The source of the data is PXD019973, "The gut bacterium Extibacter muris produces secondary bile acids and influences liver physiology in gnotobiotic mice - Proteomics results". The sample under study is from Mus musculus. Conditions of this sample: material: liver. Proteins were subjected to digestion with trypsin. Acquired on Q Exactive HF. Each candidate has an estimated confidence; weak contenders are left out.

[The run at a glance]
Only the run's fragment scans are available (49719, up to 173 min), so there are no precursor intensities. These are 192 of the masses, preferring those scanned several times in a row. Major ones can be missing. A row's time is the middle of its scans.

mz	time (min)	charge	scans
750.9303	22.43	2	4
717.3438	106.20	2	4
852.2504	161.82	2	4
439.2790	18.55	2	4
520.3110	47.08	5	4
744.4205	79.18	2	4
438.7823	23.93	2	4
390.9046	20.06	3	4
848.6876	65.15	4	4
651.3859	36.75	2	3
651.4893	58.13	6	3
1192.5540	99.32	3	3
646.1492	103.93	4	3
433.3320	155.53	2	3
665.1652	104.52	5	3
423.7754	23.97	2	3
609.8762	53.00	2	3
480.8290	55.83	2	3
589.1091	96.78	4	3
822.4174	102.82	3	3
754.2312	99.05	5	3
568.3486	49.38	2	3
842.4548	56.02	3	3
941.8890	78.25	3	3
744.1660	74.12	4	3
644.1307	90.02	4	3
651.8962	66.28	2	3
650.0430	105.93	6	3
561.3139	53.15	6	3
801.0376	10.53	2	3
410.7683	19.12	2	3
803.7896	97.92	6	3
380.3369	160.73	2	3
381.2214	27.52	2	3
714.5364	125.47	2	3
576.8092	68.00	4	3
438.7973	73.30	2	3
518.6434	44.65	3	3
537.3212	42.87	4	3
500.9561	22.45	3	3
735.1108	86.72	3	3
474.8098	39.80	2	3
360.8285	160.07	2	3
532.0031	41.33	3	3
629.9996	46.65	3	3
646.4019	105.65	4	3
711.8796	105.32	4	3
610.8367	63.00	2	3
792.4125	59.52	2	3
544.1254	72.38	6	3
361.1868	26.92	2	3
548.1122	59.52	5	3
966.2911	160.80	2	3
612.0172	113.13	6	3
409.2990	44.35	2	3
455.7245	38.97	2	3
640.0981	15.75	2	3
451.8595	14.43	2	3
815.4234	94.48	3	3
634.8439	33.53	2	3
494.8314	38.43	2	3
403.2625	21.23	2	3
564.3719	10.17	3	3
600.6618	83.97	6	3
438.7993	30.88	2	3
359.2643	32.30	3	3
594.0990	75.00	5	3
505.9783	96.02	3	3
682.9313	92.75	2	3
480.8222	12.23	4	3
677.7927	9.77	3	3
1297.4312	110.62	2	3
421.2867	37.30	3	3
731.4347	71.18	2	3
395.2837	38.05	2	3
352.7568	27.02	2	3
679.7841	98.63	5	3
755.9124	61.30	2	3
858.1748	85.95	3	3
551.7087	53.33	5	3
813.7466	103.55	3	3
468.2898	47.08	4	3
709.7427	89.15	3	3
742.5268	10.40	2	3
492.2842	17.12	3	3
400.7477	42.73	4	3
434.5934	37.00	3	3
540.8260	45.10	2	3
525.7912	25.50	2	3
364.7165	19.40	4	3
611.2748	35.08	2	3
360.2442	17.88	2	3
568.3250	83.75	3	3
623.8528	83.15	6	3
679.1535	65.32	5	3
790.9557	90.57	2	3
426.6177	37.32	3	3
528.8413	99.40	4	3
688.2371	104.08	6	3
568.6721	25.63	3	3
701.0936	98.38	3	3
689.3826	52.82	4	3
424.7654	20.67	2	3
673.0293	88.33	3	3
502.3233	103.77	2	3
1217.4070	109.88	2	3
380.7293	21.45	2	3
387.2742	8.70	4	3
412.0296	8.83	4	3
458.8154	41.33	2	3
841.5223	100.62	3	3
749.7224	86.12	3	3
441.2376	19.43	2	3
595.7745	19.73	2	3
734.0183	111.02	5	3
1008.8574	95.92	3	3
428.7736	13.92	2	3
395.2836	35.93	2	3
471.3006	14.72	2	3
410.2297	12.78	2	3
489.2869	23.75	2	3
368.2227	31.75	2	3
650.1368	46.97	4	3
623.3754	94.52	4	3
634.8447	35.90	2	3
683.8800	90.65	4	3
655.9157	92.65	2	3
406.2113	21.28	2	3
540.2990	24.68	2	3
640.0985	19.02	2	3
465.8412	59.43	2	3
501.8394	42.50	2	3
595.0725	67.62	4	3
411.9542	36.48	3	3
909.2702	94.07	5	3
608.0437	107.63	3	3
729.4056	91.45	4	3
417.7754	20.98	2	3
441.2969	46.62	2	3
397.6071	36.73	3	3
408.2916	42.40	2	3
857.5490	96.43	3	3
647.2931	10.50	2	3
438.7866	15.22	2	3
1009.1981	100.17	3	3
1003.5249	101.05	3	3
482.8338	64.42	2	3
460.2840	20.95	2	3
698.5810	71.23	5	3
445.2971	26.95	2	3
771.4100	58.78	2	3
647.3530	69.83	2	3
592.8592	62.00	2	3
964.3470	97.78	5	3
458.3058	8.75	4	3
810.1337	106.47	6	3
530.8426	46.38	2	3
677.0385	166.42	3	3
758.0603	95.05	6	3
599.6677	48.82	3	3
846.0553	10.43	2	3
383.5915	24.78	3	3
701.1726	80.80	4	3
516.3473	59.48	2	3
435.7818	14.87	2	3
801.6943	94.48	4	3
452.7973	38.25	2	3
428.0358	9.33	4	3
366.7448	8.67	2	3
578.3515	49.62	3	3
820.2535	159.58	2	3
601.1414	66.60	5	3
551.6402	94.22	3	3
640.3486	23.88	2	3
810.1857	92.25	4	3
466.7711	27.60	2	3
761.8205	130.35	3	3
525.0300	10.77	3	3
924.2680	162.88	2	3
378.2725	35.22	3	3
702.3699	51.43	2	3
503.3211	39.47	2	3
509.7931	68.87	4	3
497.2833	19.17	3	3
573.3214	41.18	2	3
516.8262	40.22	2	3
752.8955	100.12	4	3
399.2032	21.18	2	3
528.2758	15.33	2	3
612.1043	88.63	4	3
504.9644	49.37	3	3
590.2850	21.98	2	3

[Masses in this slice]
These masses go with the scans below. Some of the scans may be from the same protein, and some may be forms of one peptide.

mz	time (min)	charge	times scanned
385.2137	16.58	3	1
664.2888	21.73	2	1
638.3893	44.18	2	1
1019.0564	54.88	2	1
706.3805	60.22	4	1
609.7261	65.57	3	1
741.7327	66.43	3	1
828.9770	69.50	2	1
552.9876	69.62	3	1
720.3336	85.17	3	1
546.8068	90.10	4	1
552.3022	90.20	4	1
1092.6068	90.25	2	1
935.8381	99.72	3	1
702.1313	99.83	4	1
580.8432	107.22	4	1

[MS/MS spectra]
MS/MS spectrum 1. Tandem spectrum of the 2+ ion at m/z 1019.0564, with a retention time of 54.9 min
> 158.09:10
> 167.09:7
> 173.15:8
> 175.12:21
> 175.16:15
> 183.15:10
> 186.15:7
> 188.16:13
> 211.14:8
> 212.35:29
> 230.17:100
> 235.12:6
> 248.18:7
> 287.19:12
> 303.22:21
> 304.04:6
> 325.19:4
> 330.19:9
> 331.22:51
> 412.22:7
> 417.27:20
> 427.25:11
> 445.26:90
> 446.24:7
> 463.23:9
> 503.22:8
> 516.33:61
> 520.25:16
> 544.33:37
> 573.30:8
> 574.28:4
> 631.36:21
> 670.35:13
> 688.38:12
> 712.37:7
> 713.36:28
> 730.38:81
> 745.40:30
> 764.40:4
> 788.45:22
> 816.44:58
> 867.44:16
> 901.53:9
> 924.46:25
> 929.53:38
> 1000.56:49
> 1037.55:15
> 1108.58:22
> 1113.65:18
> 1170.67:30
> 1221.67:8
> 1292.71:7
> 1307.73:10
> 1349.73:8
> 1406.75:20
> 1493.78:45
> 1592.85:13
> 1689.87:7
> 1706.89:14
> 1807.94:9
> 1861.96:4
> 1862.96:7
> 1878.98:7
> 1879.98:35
Peaks accounted for: {"y1": 175.12, "y5": 463.23, "y6": 520.25, "y8": 730.38, "y9": 867.44, "y10": 924.46, "y11": 1037.55, "y12": 1108.58, "y13": 1221.67, "y14": 1292.71, "y15": 1349.73, "y16": 1406.75, "y17": 1493.78, "y18": 1592.85, "y19": 1706.89, "b1": 331.22, "b2": 445.26, "b3": 544.33, "b4": 631.36, "b5": 688.38, "b6": 745.40, "b7": 816.44, "b8": 929.53, "b9": 1000.56, "b10": 1113.65, "b11": 1170.67, "b12": 1307.73, "y1-NH3": 158.09, "y6-NH3": 503.22, "y8-H2O": 712.37, "y8-NH3": 713.36, "y19-NH3": 1689.87, "b2-H2O": 427.25, "a1": 303.22, "a2": 417.27, "a3": 516.33, "a7": 788.45, "a8": 901.53, "internal PL-CO": 183.15, "internal PL": 211.14, "internal HP": 235.12, "internal PLGG": 325.19, "internal PLGGS": 412.22, "whole tag": 230.17}
First choice: [+229.1629]-TNVSGGAIALGHPLGGSGSR (confidence 99%)
From: 3-ketoacyl-CoA thiolase, mitochondrial (Acaa2, Q8BWT1)

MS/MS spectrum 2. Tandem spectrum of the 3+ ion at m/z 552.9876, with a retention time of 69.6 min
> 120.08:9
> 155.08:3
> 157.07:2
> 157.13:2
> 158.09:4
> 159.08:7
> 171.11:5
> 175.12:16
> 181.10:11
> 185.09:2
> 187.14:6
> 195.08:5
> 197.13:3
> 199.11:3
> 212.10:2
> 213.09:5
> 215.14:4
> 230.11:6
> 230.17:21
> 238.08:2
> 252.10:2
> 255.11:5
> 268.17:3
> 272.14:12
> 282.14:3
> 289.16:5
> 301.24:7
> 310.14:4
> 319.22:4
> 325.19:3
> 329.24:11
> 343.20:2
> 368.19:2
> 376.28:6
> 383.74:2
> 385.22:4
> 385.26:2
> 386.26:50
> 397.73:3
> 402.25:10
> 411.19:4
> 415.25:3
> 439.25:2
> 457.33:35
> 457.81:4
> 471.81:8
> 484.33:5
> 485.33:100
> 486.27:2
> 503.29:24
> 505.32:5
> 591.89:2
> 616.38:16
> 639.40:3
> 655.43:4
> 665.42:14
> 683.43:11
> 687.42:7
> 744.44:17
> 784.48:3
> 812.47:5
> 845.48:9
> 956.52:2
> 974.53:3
Peaks accounted for: {"y1": 175.12, "y2": 289.16, "y3": 402.25, "y4": 503.29, "y5": 616.38, "y6": 687.42, "y7": 744.44, "y8": 845.48, "y9": 974.53, "b1": 329.24, "b2": 386.26, "b3": 485.33, "b5": 683.43, "b6": 812.47, "y1-NH3": 158.09, "y2-NH3": 272.14, "y3-NH3": 385.22, "y4-NH3": 486.27, "y9-H2O": 956.52, "b5-H2O": 665.42, "a1": 301.24, "a3": 457.33, "a5": 655.43, "a6": 784.48, "internal TG": 159.08, "internal PT-CO": 171.11, "internal PT-H2O": 181.10, "internal LT-CO": 187.14, "internal VP": 197.13, "internal PT": 199.11, "internal TGA-H2O": 212.10, "internal LT": 215.14, "internal TGA": 230.11, "internal TGAL": 343.20, "whole tag": 230.17}
First choice: [+229.1629]-VGVPTETGALTLNR (confidence 99%)
From: 3-ketoacyl-CoA thiolase, mitochondrial (Acaa2, Q8BWT1)

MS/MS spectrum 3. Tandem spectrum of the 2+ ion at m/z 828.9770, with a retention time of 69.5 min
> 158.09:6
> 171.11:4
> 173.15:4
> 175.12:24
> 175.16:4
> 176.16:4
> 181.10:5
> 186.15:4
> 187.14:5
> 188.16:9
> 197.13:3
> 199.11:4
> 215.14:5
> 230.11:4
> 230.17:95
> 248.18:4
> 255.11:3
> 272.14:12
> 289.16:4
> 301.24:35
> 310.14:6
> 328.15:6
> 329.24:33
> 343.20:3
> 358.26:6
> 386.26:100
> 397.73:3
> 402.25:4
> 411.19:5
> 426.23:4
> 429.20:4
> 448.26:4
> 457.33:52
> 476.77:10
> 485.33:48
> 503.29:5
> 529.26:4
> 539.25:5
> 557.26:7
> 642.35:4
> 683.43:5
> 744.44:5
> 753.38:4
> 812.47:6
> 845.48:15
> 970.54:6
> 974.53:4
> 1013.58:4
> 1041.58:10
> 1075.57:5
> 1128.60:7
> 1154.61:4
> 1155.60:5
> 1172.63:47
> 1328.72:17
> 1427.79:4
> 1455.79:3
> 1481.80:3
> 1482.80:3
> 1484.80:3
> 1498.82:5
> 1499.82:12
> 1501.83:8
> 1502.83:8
The same neutral mass as scan 2, at another charge and at about the same time. The peaks in common include scan 2's b6, y1, y2, y3, y4, y7, y8 and y9.
Peaks accounted for: {"y1": 175.12, "y2": 289.16, "y3": 402.25, "y4": 503.29, "y7": 744.44, "y8": 845.48, "y9": 974.53, "y10": 1075.57, "y11": 1172.63, "y13": 1328.72, "b1": 329.24, "b2": 386.26, "b3": 485.33, "b5": 683.43, "b6": 812.47, "b8": 970.54, "b9": 1041.58, "y1-NH3": 158.09, "y2-NH3": 272.14, "y11-H2O": 1154.61, "y11-NH3": 1155.60, "a1": 301.24, "a2": 358.26, "a3": 457.33, "a9": 1013.58, "internal PT-CO": 171.11, "internal PT-H2O": 181.10, "internal LT-CO": 187.14, "internal VP": 197.13, "internal PT": 199.11, "internal LT": 215.14, "internal TGA": 230.11, "internal PTE-H2O": 310.14, "internal PTE": 328.15, "internal TGAL": 343.20, "internal PTET": 429.20, "internal PTETGA": 557.26, "whole tag": 230.17}
First choice: [+229.1629]-VGVPTETGALTLNR (confidence 99%)
From: 3-ketoacyl-CoA thiolase, mitochondrial (Acaa2, Q8BWT1)

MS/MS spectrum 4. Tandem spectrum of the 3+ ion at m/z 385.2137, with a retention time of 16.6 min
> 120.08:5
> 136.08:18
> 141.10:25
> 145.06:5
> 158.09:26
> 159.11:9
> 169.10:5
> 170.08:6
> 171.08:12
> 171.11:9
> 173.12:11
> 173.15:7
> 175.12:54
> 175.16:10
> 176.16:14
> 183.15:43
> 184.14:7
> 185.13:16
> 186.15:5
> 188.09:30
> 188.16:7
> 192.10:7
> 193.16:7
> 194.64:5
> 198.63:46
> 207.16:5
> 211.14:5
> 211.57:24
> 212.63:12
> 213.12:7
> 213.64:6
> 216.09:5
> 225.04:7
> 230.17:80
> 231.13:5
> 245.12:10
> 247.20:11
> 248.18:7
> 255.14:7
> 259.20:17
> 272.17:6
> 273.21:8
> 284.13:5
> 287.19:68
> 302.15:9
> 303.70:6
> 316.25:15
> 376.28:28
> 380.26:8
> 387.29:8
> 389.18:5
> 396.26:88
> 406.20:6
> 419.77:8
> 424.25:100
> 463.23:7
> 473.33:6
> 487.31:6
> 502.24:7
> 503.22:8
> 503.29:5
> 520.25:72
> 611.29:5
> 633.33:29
Relative to scan 1, this peptide measures about 883.48 Da lighter. The peaks in common include scan 1's y1, y5 and y6. Moved by the same mass: scan 1's b11 to 287.19 (b1 here), b12 to 424.25 (b2 here).
Peaks accounted for: {"y1": 175.12, "y4": 406.20, "y5": 463.23, "y6": 520.25, "y7": 633.33, "b1": 287.19, "b2": 424.25, "b2(2+)": 212.63, "y1-NH3": 158.09, "y2-NH3": 245.12, "y3-NH3": 302.15, "y4-NH3": 389.18, "y6-H2O": 502.24, "y6-NH3": 503.22, "b3-H2O": 503.29, "a1": 259.20, "a2": 396.26, "internal GS": 145.06, "internal LG": 171.11, "internal PL-CO": 183.15, "internal PL": 211.14, "whole tag": 230.17}
First choice: [+229.1629]-GHPLGGSGSR (confidence 99%)
From: 3-ketoacyl-CoA thiolase, mitochondrial (Acaa2, Q8BWT1)

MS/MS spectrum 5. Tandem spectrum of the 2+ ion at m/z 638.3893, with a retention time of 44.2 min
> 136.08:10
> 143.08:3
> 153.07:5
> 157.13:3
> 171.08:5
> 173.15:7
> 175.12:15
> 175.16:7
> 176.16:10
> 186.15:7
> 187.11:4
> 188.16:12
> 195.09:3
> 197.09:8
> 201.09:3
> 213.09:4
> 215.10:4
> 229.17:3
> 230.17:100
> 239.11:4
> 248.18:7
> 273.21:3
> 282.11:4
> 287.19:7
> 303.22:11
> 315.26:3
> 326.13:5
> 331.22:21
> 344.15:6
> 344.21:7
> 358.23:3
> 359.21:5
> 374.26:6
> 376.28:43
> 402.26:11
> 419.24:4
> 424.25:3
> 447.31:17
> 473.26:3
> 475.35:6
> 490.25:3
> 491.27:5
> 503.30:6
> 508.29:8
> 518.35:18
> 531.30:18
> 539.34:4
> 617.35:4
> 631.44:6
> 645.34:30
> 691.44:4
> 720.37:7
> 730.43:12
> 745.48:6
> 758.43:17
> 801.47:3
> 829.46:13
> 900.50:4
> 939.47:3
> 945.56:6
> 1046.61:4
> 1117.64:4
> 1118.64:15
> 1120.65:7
Peaks accounted for: {"y1": 376.28, "y2": 447.31, "y3": 518.35, "y4": 631.44, "y5": 745.48, "y7": 945.56, "b1": 331.22, "b2": 402.26, "b3": 531.30, "b4": 645.34, "b5": 758.43, "b6": 829.46, "b7": 900.50, "a1": 303.22, "a2": 374.26, "a3": 503.30, "a4": 617.35, "a5": 730.43, "a6": 801.47, "whole tag": 230.17}
First choice: [+229.1629]-TAENLAAK[+229.1629] (confidence 99%)
From: 3-ketoacyl-CoA thiolase, mitochondrial (Acaa2, Q8BWT1)

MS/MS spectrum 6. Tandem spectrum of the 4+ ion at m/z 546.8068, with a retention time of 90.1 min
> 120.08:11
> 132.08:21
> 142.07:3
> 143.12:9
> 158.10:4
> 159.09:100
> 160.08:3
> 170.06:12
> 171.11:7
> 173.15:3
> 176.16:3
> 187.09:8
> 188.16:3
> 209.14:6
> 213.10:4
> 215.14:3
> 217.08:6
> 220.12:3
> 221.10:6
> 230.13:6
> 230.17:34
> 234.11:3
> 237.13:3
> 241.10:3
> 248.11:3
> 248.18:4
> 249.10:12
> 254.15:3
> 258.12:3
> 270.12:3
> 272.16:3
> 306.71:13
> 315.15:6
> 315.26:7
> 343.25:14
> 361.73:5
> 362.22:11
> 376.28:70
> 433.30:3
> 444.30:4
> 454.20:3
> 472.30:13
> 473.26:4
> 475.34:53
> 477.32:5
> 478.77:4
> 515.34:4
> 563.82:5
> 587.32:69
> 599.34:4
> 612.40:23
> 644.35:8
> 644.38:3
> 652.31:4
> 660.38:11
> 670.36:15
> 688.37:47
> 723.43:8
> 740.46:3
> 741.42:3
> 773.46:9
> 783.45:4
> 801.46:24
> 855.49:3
Peaks accounted for: {"y1": 376.28, "y2": 475.34, "y3": 612.40, "y3(2+)": 306.71, "y4": 740.46, "y5": 855.49, "y6(2+)": 478.77, "y8(2+)": 563.82, "y9(2+)": 599.34, "b1": 343.25, "b2": 472.30, "b3": 587.32, "b4": 688.37, "b5": 801.46, "y4-NH3": 723.43, "y4-NH3(2+)": 362.22, "b4-H2O": 670.36, "b5-H2O": 783.45, "a1": 315.26, "a2": 444.30, "a4": 660.38, "a5": 773.46, "internal GL-CO": 143.12, "internal GL": 171.11, "internal HV-CO": 209.14, "internal TL": 215.14, "internal DT": 217.08, "internal WA-CO": 230.13, "internal HV": 237.13, "internal GLT-H2O": 254.15, "internal WA": 258.12, "internal GLT": 272.16, "internal WAG": 315.15, "imm. W": 159.09, "whole tag": 230.17}
First choice: [+229.1629]-LEDTLWAGLTDQHVK[+229.1629] (confidence 99%)
From: 3-ketoacyl-CoA thiolase, mitochondrial (Acaa2, Q8BWT1)

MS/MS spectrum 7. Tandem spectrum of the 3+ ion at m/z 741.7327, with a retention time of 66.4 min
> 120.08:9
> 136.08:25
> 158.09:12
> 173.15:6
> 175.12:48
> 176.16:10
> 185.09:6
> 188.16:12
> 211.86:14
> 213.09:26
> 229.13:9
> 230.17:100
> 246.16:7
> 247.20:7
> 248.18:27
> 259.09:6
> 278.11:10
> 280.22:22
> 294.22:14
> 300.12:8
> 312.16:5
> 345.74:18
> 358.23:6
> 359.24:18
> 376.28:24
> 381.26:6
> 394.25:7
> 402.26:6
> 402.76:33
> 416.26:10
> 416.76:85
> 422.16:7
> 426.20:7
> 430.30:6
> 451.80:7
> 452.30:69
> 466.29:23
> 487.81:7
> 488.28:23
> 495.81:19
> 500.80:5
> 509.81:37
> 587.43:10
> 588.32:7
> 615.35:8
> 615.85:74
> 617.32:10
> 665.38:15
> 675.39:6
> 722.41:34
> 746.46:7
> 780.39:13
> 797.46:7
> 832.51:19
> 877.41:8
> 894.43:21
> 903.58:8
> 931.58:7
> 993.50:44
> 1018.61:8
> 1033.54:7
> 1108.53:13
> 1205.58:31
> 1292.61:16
Peaks accounted for: {"y1": 175.12, "y2": 246.16, "y3": 359.24, "y4": 488.28, "y5": 617.32, "y6": 780.39, "y7": 894.43, "y8": 993.50, "y9": 1108.53, "y10": 1205.58, "y11": 1292.61, "b1": 587.43, "b1(2+)": 294.22, "b3": 832.51, "b3(2+)": 416.76, "b4": 931.58, "b4(2+)": 466.29, "b5": 1018.61, "b5(2+)": 509.81, "b7(2+)": 615.85, "b8(2+)": 665.38, "b9(2+)": 722.41, "y1-NH3": 158.09, "y2-NH3": 229.13, "y7-NH3": 877.41, "b5-H2O(2+)": 500.80, "a4": 903.58, "internal SP": 185.09, "internal PD": 213.09, "internal EE": 259.09, "internal NY": 278.11, "internal SPD": 300.12, "internal PDV": 312.16, "internal YEE": 422.16, "internal PDVN": 426.20, "imm. Y": 136.08, "whole tag": 230.17}
First choice: [+229.1629]-K[+229.1629]MNVSPDVNYEELAR (confidence 99%)
From: 26S proteasome regulatory subunit 6A (Psmc3, O88685)

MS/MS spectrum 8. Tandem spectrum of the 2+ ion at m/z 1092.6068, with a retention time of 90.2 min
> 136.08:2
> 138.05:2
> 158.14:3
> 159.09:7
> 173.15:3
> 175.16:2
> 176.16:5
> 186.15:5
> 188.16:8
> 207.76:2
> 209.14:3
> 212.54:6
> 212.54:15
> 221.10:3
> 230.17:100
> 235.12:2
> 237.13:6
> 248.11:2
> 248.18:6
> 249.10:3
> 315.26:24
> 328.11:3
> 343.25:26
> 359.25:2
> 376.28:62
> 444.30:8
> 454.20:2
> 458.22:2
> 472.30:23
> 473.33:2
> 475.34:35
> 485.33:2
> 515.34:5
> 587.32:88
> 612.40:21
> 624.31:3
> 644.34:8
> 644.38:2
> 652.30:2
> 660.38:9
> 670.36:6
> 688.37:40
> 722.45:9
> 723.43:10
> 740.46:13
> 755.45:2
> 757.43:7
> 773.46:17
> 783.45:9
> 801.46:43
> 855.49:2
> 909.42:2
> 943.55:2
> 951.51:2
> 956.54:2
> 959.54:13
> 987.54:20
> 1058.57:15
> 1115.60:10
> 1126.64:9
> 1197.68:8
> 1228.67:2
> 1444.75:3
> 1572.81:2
The same neutral mass as scan 6, in a different charge state and at about the same time. The peaks in common include scan 6's b3, b4, b5, y1, y2, y3, y4 and y5.
Peaks accounted for: {"y1": 376.28, "y2": 475.34, "y3": 612.40, "y4": 740.46, "y5": 855.49, "y6": 956.54, "y8": 1126.64, "y9": 1197.68, "b1": 343.25, "b2": 472.30, "b3": 587.32, "b4": 688.37, "b5": 801.46, "b6": 987.54, "b7": 1058.57, "b8": 1115.60, "b9": 1228.67, "b11": 1444.75, "b12": 1572.81, "y1-NH3": 359.25, "y4-H2O": 722.45, "y4-NH3": 723.43, "b4-H2O": 670.36, "b5-H2O": 783.45, "a1": 315.26, "a2": 444.30, "a4": 660.38, "a5": 773.46, "a6": 959.54, "internal HV-CO": 209.14, "internal HV": 237.13, "internal LTDQ": 458.22, "imm. W": 159.09, "whole tag": 230.17}
First choice: [+229.1629]-LEDTLWAGLTDQHVK[+229.1629] (confidence 99%)
From: 3-ketoacyl-CoA thiolase, mitochondrial (Acaa2, Q8BWT1)

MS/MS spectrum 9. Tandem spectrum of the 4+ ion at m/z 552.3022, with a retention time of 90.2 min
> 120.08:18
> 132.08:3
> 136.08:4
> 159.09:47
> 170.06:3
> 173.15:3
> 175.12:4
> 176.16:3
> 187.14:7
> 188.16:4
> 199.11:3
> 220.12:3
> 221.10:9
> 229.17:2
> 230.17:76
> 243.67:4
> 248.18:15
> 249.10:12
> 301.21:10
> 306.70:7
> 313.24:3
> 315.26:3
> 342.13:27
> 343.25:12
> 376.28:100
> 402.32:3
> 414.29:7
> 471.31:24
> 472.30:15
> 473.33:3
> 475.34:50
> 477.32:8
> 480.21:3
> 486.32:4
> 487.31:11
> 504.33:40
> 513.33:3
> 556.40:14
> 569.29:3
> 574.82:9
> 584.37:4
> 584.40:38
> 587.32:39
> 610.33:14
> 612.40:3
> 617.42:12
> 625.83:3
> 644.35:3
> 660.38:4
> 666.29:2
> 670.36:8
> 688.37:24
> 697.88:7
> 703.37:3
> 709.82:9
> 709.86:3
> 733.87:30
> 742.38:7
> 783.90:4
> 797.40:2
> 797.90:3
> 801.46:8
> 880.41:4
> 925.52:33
Relative to scan 8, the neutral mass is about 21.98 Da heavier. Shared peaks include that scan's b1, b2, b3, b4, b5, y1, y2 and y3.
Peaks accounted for: {"y1": 376.28, "y2": 475.34, "y3": 612.40, "y3(2+)": 306.70, "y8(2+)": 574.82, "y9(2+)": 610.33, "y10(2+)": 703.37, "b1": 343.25, "b2": 472.30, "b3": 587.32, "b4": 688.37, "b5": 801.46, "b4-H2O": 670.36, "a1": 315.26, "a4": 660.38, "internal LTD[+21.9819]Q": 480.21, "imm. W": 159.09, "whole tag": 230.17}
First choice: [+229.1629]-LEDTLWAGLTDQHVK[+229.1629] + a sodium ion in place of a proton (+21.982 Da) (site open) (confidence 90%)
From: 3-ketoacyl-CoA thiolase, mitochondrial (Acaa2, Q8BWT1)

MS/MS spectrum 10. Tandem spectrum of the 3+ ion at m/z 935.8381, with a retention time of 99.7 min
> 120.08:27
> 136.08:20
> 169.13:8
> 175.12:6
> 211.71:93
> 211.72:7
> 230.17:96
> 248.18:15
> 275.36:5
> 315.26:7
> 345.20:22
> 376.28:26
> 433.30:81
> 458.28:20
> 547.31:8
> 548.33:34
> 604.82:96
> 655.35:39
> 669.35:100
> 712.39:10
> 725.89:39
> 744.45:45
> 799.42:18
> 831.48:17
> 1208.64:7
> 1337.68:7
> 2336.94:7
Peaks accounted for: {"y1": 376.28, "y2": 433.30, "y3": 548.33, "y5": 744.45, "y6": 831.48, "b1": 345.20, "b5(2+)": 547.31, "b6": 1208.64, "b6(2+)": 604.82, "b7": 1337.68, "b7(2+)": 669.35, "b8(2+)": 725.89, "b9(2+)": 799.42, "imm. F": 120.08, "imm. Y": 136.08, "whole tag": 230.17}
First choice: [+229.1629]-DK[+229.1629]PMYDEIFYTLSPVDGK[+229.1629] (confidence 99%)
From: EH domain-containing protein 3 (Ehd3, Q9QXY6)

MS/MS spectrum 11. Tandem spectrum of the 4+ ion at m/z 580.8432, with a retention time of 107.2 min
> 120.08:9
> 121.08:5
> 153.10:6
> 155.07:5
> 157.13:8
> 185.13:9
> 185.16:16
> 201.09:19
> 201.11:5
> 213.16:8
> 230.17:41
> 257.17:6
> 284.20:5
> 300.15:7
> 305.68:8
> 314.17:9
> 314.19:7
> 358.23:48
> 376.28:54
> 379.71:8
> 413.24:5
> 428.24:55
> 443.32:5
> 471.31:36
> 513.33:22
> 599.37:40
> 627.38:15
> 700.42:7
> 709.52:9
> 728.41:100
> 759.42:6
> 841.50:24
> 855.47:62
Peaks accounted for: {"y1": 376.28, "y2": 513.33, "y2(2+)": 257.17, "y3": 627.38, "y3(2+)": 314.19, "y4(2+)": 379.71, "y5": 855.47, "y5(2+)": 428.24, "b1": 358.23, "b2": 471.31, "b3": 599.37, "b4": 728.41, "b5": 841.50, "y3-NH3(2+)": 305.68, "a2": 443.32, "a4": 700.42, "internal AI-CO": 157.13, "internal AI": 185.13, "internal LV-CO": 185.16, "internal EA": 201.09, "internal LV": 213.16, "internal AIV": 284.20, "internal VEA": 300.15, "internal EAI": 314.17, "internal LVEA": 413.24, "whole tag": 230.17}
First choice: [+229.1629]-QIQELVEAIVLPMNHK[+229.1629] (confidence 99%)
From: 26S proteasome regulatory subunit 6A (Psmc3, O88685)

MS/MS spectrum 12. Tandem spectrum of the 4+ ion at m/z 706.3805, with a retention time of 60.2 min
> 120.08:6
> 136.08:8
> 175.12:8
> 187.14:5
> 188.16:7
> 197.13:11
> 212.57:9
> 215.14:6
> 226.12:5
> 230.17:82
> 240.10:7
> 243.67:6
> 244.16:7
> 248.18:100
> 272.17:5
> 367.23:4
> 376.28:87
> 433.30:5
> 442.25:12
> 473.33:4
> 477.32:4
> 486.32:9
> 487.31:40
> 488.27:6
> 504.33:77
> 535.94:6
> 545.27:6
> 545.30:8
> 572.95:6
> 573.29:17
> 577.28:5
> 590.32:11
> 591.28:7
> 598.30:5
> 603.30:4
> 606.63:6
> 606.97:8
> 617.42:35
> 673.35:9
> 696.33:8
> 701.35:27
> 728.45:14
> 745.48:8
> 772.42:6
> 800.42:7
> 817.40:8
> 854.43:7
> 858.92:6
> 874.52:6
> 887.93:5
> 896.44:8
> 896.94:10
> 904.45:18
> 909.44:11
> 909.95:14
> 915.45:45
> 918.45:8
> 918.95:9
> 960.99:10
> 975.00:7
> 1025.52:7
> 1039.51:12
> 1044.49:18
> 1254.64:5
Peaks accounted for: {"y1": 376.28, "y2": 504.33, "y3": 617.42, "y4": 745.48, "y5": 874.52, "b2": 442.25, "b3": 573.29, "b4": 701.35, "b5": 800.42, "b6": 915.45, "b7": 1044.49, "b8(2+)": 591.28, "b12(2+)": 817.40, "b12(3+)": 545.27, "b14(2+)": 918.45, "b15(2+)": 975.00, "b16(2+)": 1039.51, "y2-H2O": 486.32, "y2-NH3": 487.31, "y2-NH3(2+)": 244.16, "y4-NH3": 728.45, "b10-NH3(2+)": 696.33, "b13-H2O(2+)": 858.92, "b14-H2O(2+)": 909.44, "a3": 545.30, "a4": 673.35, "a5": 772.42, "internal TL-CO": 187.14, "internal TL-H2O": 197.13, "internal TL": 215.14, "internal PQ": 226.12, "whole tag": 230.17, "b14-H2O(2+)+i": 909.95, "b14(2+)+i": 918.95}
First choice: [+229.1629]-Q[-17.0265]TMQVDEHARPQTTLEQLQK[+229.1629] (confidence 40%); or [+229.1629]-QTMQ[-17.0265]VDEHARPQTTLEQLQK[+229.1629] (confidence 35%); or anything else (confidence 25%)
The doubt is over which residue is modified.
From: 3-ketoacyl-CoA thiolase, mitochondrial (Acaa2, Q8BWT1), if the peptide is right

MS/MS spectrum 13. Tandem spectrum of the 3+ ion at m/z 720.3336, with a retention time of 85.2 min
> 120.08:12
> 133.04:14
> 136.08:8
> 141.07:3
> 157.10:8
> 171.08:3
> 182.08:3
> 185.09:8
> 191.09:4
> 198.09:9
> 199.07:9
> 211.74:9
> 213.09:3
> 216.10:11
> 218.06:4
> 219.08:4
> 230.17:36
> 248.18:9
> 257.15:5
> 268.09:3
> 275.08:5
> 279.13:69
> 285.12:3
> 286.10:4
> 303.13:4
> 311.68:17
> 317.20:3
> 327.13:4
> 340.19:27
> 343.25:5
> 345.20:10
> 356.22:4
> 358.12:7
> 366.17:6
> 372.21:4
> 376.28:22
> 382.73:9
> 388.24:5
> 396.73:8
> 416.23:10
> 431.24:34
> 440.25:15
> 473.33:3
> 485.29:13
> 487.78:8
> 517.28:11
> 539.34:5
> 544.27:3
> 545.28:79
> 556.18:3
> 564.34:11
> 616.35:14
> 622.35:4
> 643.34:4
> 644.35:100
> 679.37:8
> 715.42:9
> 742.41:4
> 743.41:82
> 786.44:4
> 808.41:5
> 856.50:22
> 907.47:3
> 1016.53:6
Peaks accounted for: {"y1": 182.08, "y2": 279.13, "y3": 366.17, "b1": 345.20, "b2": 416.23, "b3": 545.28, "b4": 644.35, "b5": 743.41, "b6": 856.50, "b7": 1016.53, "a1": 317.20, "a2": 388.24, "a3": 517.28, "a4": 616.35, "a5": 715.42, "internal SP-CO": 157.10, "internal SP": 185.09, "internal SM-CO": 191.09, "internal SQ-H2O": 198.09, "internal SQ": 216.10, "internal C[+57.0215]G": 218.06, "internal SM": 219.08, "internal C[+57.0215]GG": 275.08, "internal SQS-H2O": 285.12, "internal SQS": 303.13, "imm. C(cam)": 133.04, "imm. Y": 136.08, "whole tag": 230.17}
First choice: [+229.1629]-DAEVVLC[+57.0215]GGTESMSQSPY (confidence 99%)
From: 3-ketoacyl-CoA thiolase, mitochondrial (Acaa2, Q8BWT1)

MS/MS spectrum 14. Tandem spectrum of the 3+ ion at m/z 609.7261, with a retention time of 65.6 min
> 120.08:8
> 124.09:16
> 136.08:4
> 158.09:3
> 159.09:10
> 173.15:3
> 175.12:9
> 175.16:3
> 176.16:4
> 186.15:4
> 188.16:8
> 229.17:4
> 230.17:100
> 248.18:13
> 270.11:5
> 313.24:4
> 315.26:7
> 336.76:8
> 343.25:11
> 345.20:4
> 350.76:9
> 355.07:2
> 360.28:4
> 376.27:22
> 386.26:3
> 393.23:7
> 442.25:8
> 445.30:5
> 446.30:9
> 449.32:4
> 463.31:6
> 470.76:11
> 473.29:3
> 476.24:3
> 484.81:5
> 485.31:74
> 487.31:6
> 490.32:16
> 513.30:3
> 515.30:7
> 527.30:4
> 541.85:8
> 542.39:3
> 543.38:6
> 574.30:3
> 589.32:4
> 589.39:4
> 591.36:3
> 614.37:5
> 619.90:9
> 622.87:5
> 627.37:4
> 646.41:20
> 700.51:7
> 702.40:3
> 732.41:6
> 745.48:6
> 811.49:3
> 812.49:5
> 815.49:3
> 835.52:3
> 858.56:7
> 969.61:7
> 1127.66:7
Peaks accounted for: {"y1": 376.27, "y2": 490.32, "y3": 589.39, "y4": 646.41, "y5": 745.48, "y6": 858.56, "y9": 1127.66, "b1": 343.25, "b2": 700.51, "b2(2+)": 350.76, "b5": 969.61, "b5(2+)": 485.31, "b6(2+)": 541.85, "b8(2+)": 619.90, "y2-NH3": 473.29, "a1": 315.26, "internal PGD": 270.11, "internal K[+229.1629]PGD": 627.37, "whole tag": 230.17}
First choice: [+229.1629]-LK[+229.1629]PGDLVGVNK[+229.1629] (confidence 99%)
From: 26S proteasome regulatory subunit 6A (Psmc3, O88685)

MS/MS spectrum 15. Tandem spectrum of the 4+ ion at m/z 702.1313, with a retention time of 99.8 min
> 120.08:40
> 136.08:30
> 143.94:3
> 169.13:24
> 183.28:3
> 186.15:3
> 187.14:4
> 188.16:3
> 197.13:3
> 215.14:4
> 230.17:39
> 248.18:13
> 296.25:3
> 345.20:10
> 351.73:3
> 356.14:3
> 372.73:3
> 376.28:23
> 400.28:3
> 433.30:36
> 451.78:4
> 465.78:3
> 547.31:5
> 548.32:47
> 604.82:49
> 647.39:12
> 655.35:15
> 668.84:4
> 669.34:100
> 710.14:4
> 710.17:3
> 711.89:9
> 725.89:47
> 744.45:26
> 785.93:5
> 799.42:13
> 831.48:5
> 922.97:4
The same neutral mass as scan 10, in a different charge state and at about the same time. The peaks in common include scan 10's b7(2+), b8(2+), b9(2+), y1, y2, y3, y5 and y6.
Peaks accounted for: {"y1": 376.28, "y2": 433.30, "y3": 548.32, "y4": 647.39, "y5": 744.45, "y5(2+)": 372.73, "y6": 831.48, "b1": 345.20, "b2(2+)": 351.73, "b4(2+)": 465.78, "b5(2+)": 547.31, "b6(2+)": 604.82, "b7(2+)": 669.34, "b8(2+)": 725.89, "b9(2+)": 799.42, "b11-NH3(2+)": 922.97, "internal PV-CO": 169.13, "internal TL-CO": 187.14, "internal PV": 197.13, "internal TL": 215.14, "imm. F": 120.08, "imm. Y": 136.08, "whole tag": 230.17}
First choice: [+229.1629]-DK[+229.1629]PMYDEIFYTLSPVDGK[+229.1629] (confidence 99%)
From: EH domain-containing protein 3 (Ehd3, Q9QXY6)

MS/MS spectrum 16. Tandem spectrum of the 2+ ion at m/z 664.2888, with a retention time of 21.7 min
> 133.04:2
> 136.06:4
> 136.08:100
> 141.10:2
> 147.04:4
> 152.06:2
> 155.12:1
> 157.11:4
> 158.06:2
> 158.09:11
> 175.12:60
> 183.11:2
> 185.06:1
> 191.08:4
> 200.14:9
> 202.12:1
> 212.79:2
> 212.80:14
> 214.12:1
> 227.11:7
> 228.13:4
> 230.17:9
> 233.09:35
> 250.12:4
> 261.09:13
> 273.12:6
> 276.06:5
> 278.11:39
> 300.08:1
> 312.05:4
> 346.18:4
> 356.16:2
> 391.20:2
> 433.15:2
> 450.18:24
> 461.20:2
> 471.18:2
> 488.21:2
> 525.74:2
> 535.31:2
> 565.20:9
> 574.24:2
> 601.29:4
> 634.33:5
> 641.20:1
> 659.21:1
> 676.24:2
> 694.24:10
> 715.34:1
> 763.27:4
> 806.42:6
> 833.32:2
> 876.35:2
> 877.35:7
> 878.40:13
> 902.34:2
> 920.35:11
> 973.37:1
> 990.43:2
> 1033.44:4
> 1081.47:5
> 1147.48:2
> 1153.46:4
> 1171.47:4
Peaks accounted for: {"y1": 175.12, "y3": 450.18, "y4": 565.20, "y5": 694.24, "y8(2+)": 525.74, "b2": 278.11, "b3": 391.20, "b5": 634.33, "b7": 878.40, "b9": 1153.46, "y1-H2O": 157.11, "y1-NH3": 158.09, "y2-NH3": 273.12, "y3-NH3": 433.15, "y5-H2O": 676.24, "y6-NH3": 833.32, "y7-NH3": 920.35, "y8-NH3": 1033.44, "y9-NH3": 1147.48, "y9-NH3(2+)": 574.24, "b2-NH3": 261.09, "b4-NH3": 461.20, "a2": 250.12, "internal NI-CO": 200.14, "internal NI": 228.13, "internal DC[+57.0215]": 276.06, "internal SRED": 488.21, "imm. C(cam)": 133.04, "imm. Y": 136.08}
First choice: YNISREDC[+57.0215]DR (confidence 99%)
From: 3-ketoacyl-CoA thiolase, mitochondrial (Acaa2, Q8BWT1)

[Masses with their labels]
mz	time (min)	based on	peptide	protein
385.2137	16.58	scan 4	[+229.1629]-GHPLGGSGSR	Acaa2
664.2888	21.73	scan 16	YNISREDC[+57.0215]DR	Acaa2
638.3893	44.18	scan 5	[+229.1629]-TAENLAAK[+229.1629]	Acaa2
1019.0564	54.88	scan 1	[+229.1629]-TNVSGGAIALGHPLGGSGSR	Acaa2
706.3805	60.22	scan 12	[+229.1629]-Q[-17.0265]TMQVDEHARPQTTLEQLQK[+229.1629] (only a guess)	Acaa2, if the peptide is right
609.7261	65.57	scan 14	[+229.1629]-LK[+229.1629]PGDLVGVNK[+229.1629]	Psmc3
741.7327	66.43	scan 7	[+229.1629]-K[+229.1629]MNVSPDVNYEELAR	Psmc3
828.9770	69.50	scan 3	[+229.1629]-VGVPTETGALTLNR	Acaa2
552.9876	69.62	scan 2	[+229.1629]-VGVPTETGALTLNR	Acaa2
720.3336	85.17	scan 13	[+229.1629]-DAEVVLC[+57.0215]GGTESMSQSPY	Acaa2
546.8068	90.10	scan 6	[+229.1629]-LEDTLWAGLTDQHVK[+229.1629]	Acaa2
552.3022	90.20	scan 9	[+229.1629]-LEDTLWAGLTDQHVK[+229.1629], carrying a sodium ion in place of a proton (+21.982 Da) at an undetermined site	Acaa2
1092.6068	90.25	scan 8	[+229.1629]-LEDTLWAGLTDQHVK[+229.1629]	Acaa2
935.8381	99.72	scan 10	[+229.1629]-DK[+229.1629]PMYDEIFYTLSPVDGK[+229.1629]	Ehd3
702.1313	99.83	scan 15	[+229.1629]-DK[+229.1629]PMYDEIFYTLSPVDGK[+229.1629]	Ehd3
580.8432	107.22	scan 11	[+229.1629]-QIQELVEAIVLPMNHK[+229.1629]	Psmc3

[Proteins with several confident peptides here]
- Scans 1, 2, 3, 4, 5, 6, 8, 9, 13 and 16: 7 peptides of 3-ketoacyl-CoA thiolase, mitochondrial (Acaa2, Q8BWT1). These scans cover residues 77-90, 110-127, 144-158, 164-181 and 341-360 of its 397 residues. Scan 12 may belong here too.
- Scans 7, 11 and 14: 3 peptides of 26S proteasome regulatory subunit 6A (Psmc3, O88685). These scans cover residues 148-158, 197-212 and 375-389 of its 442 residues.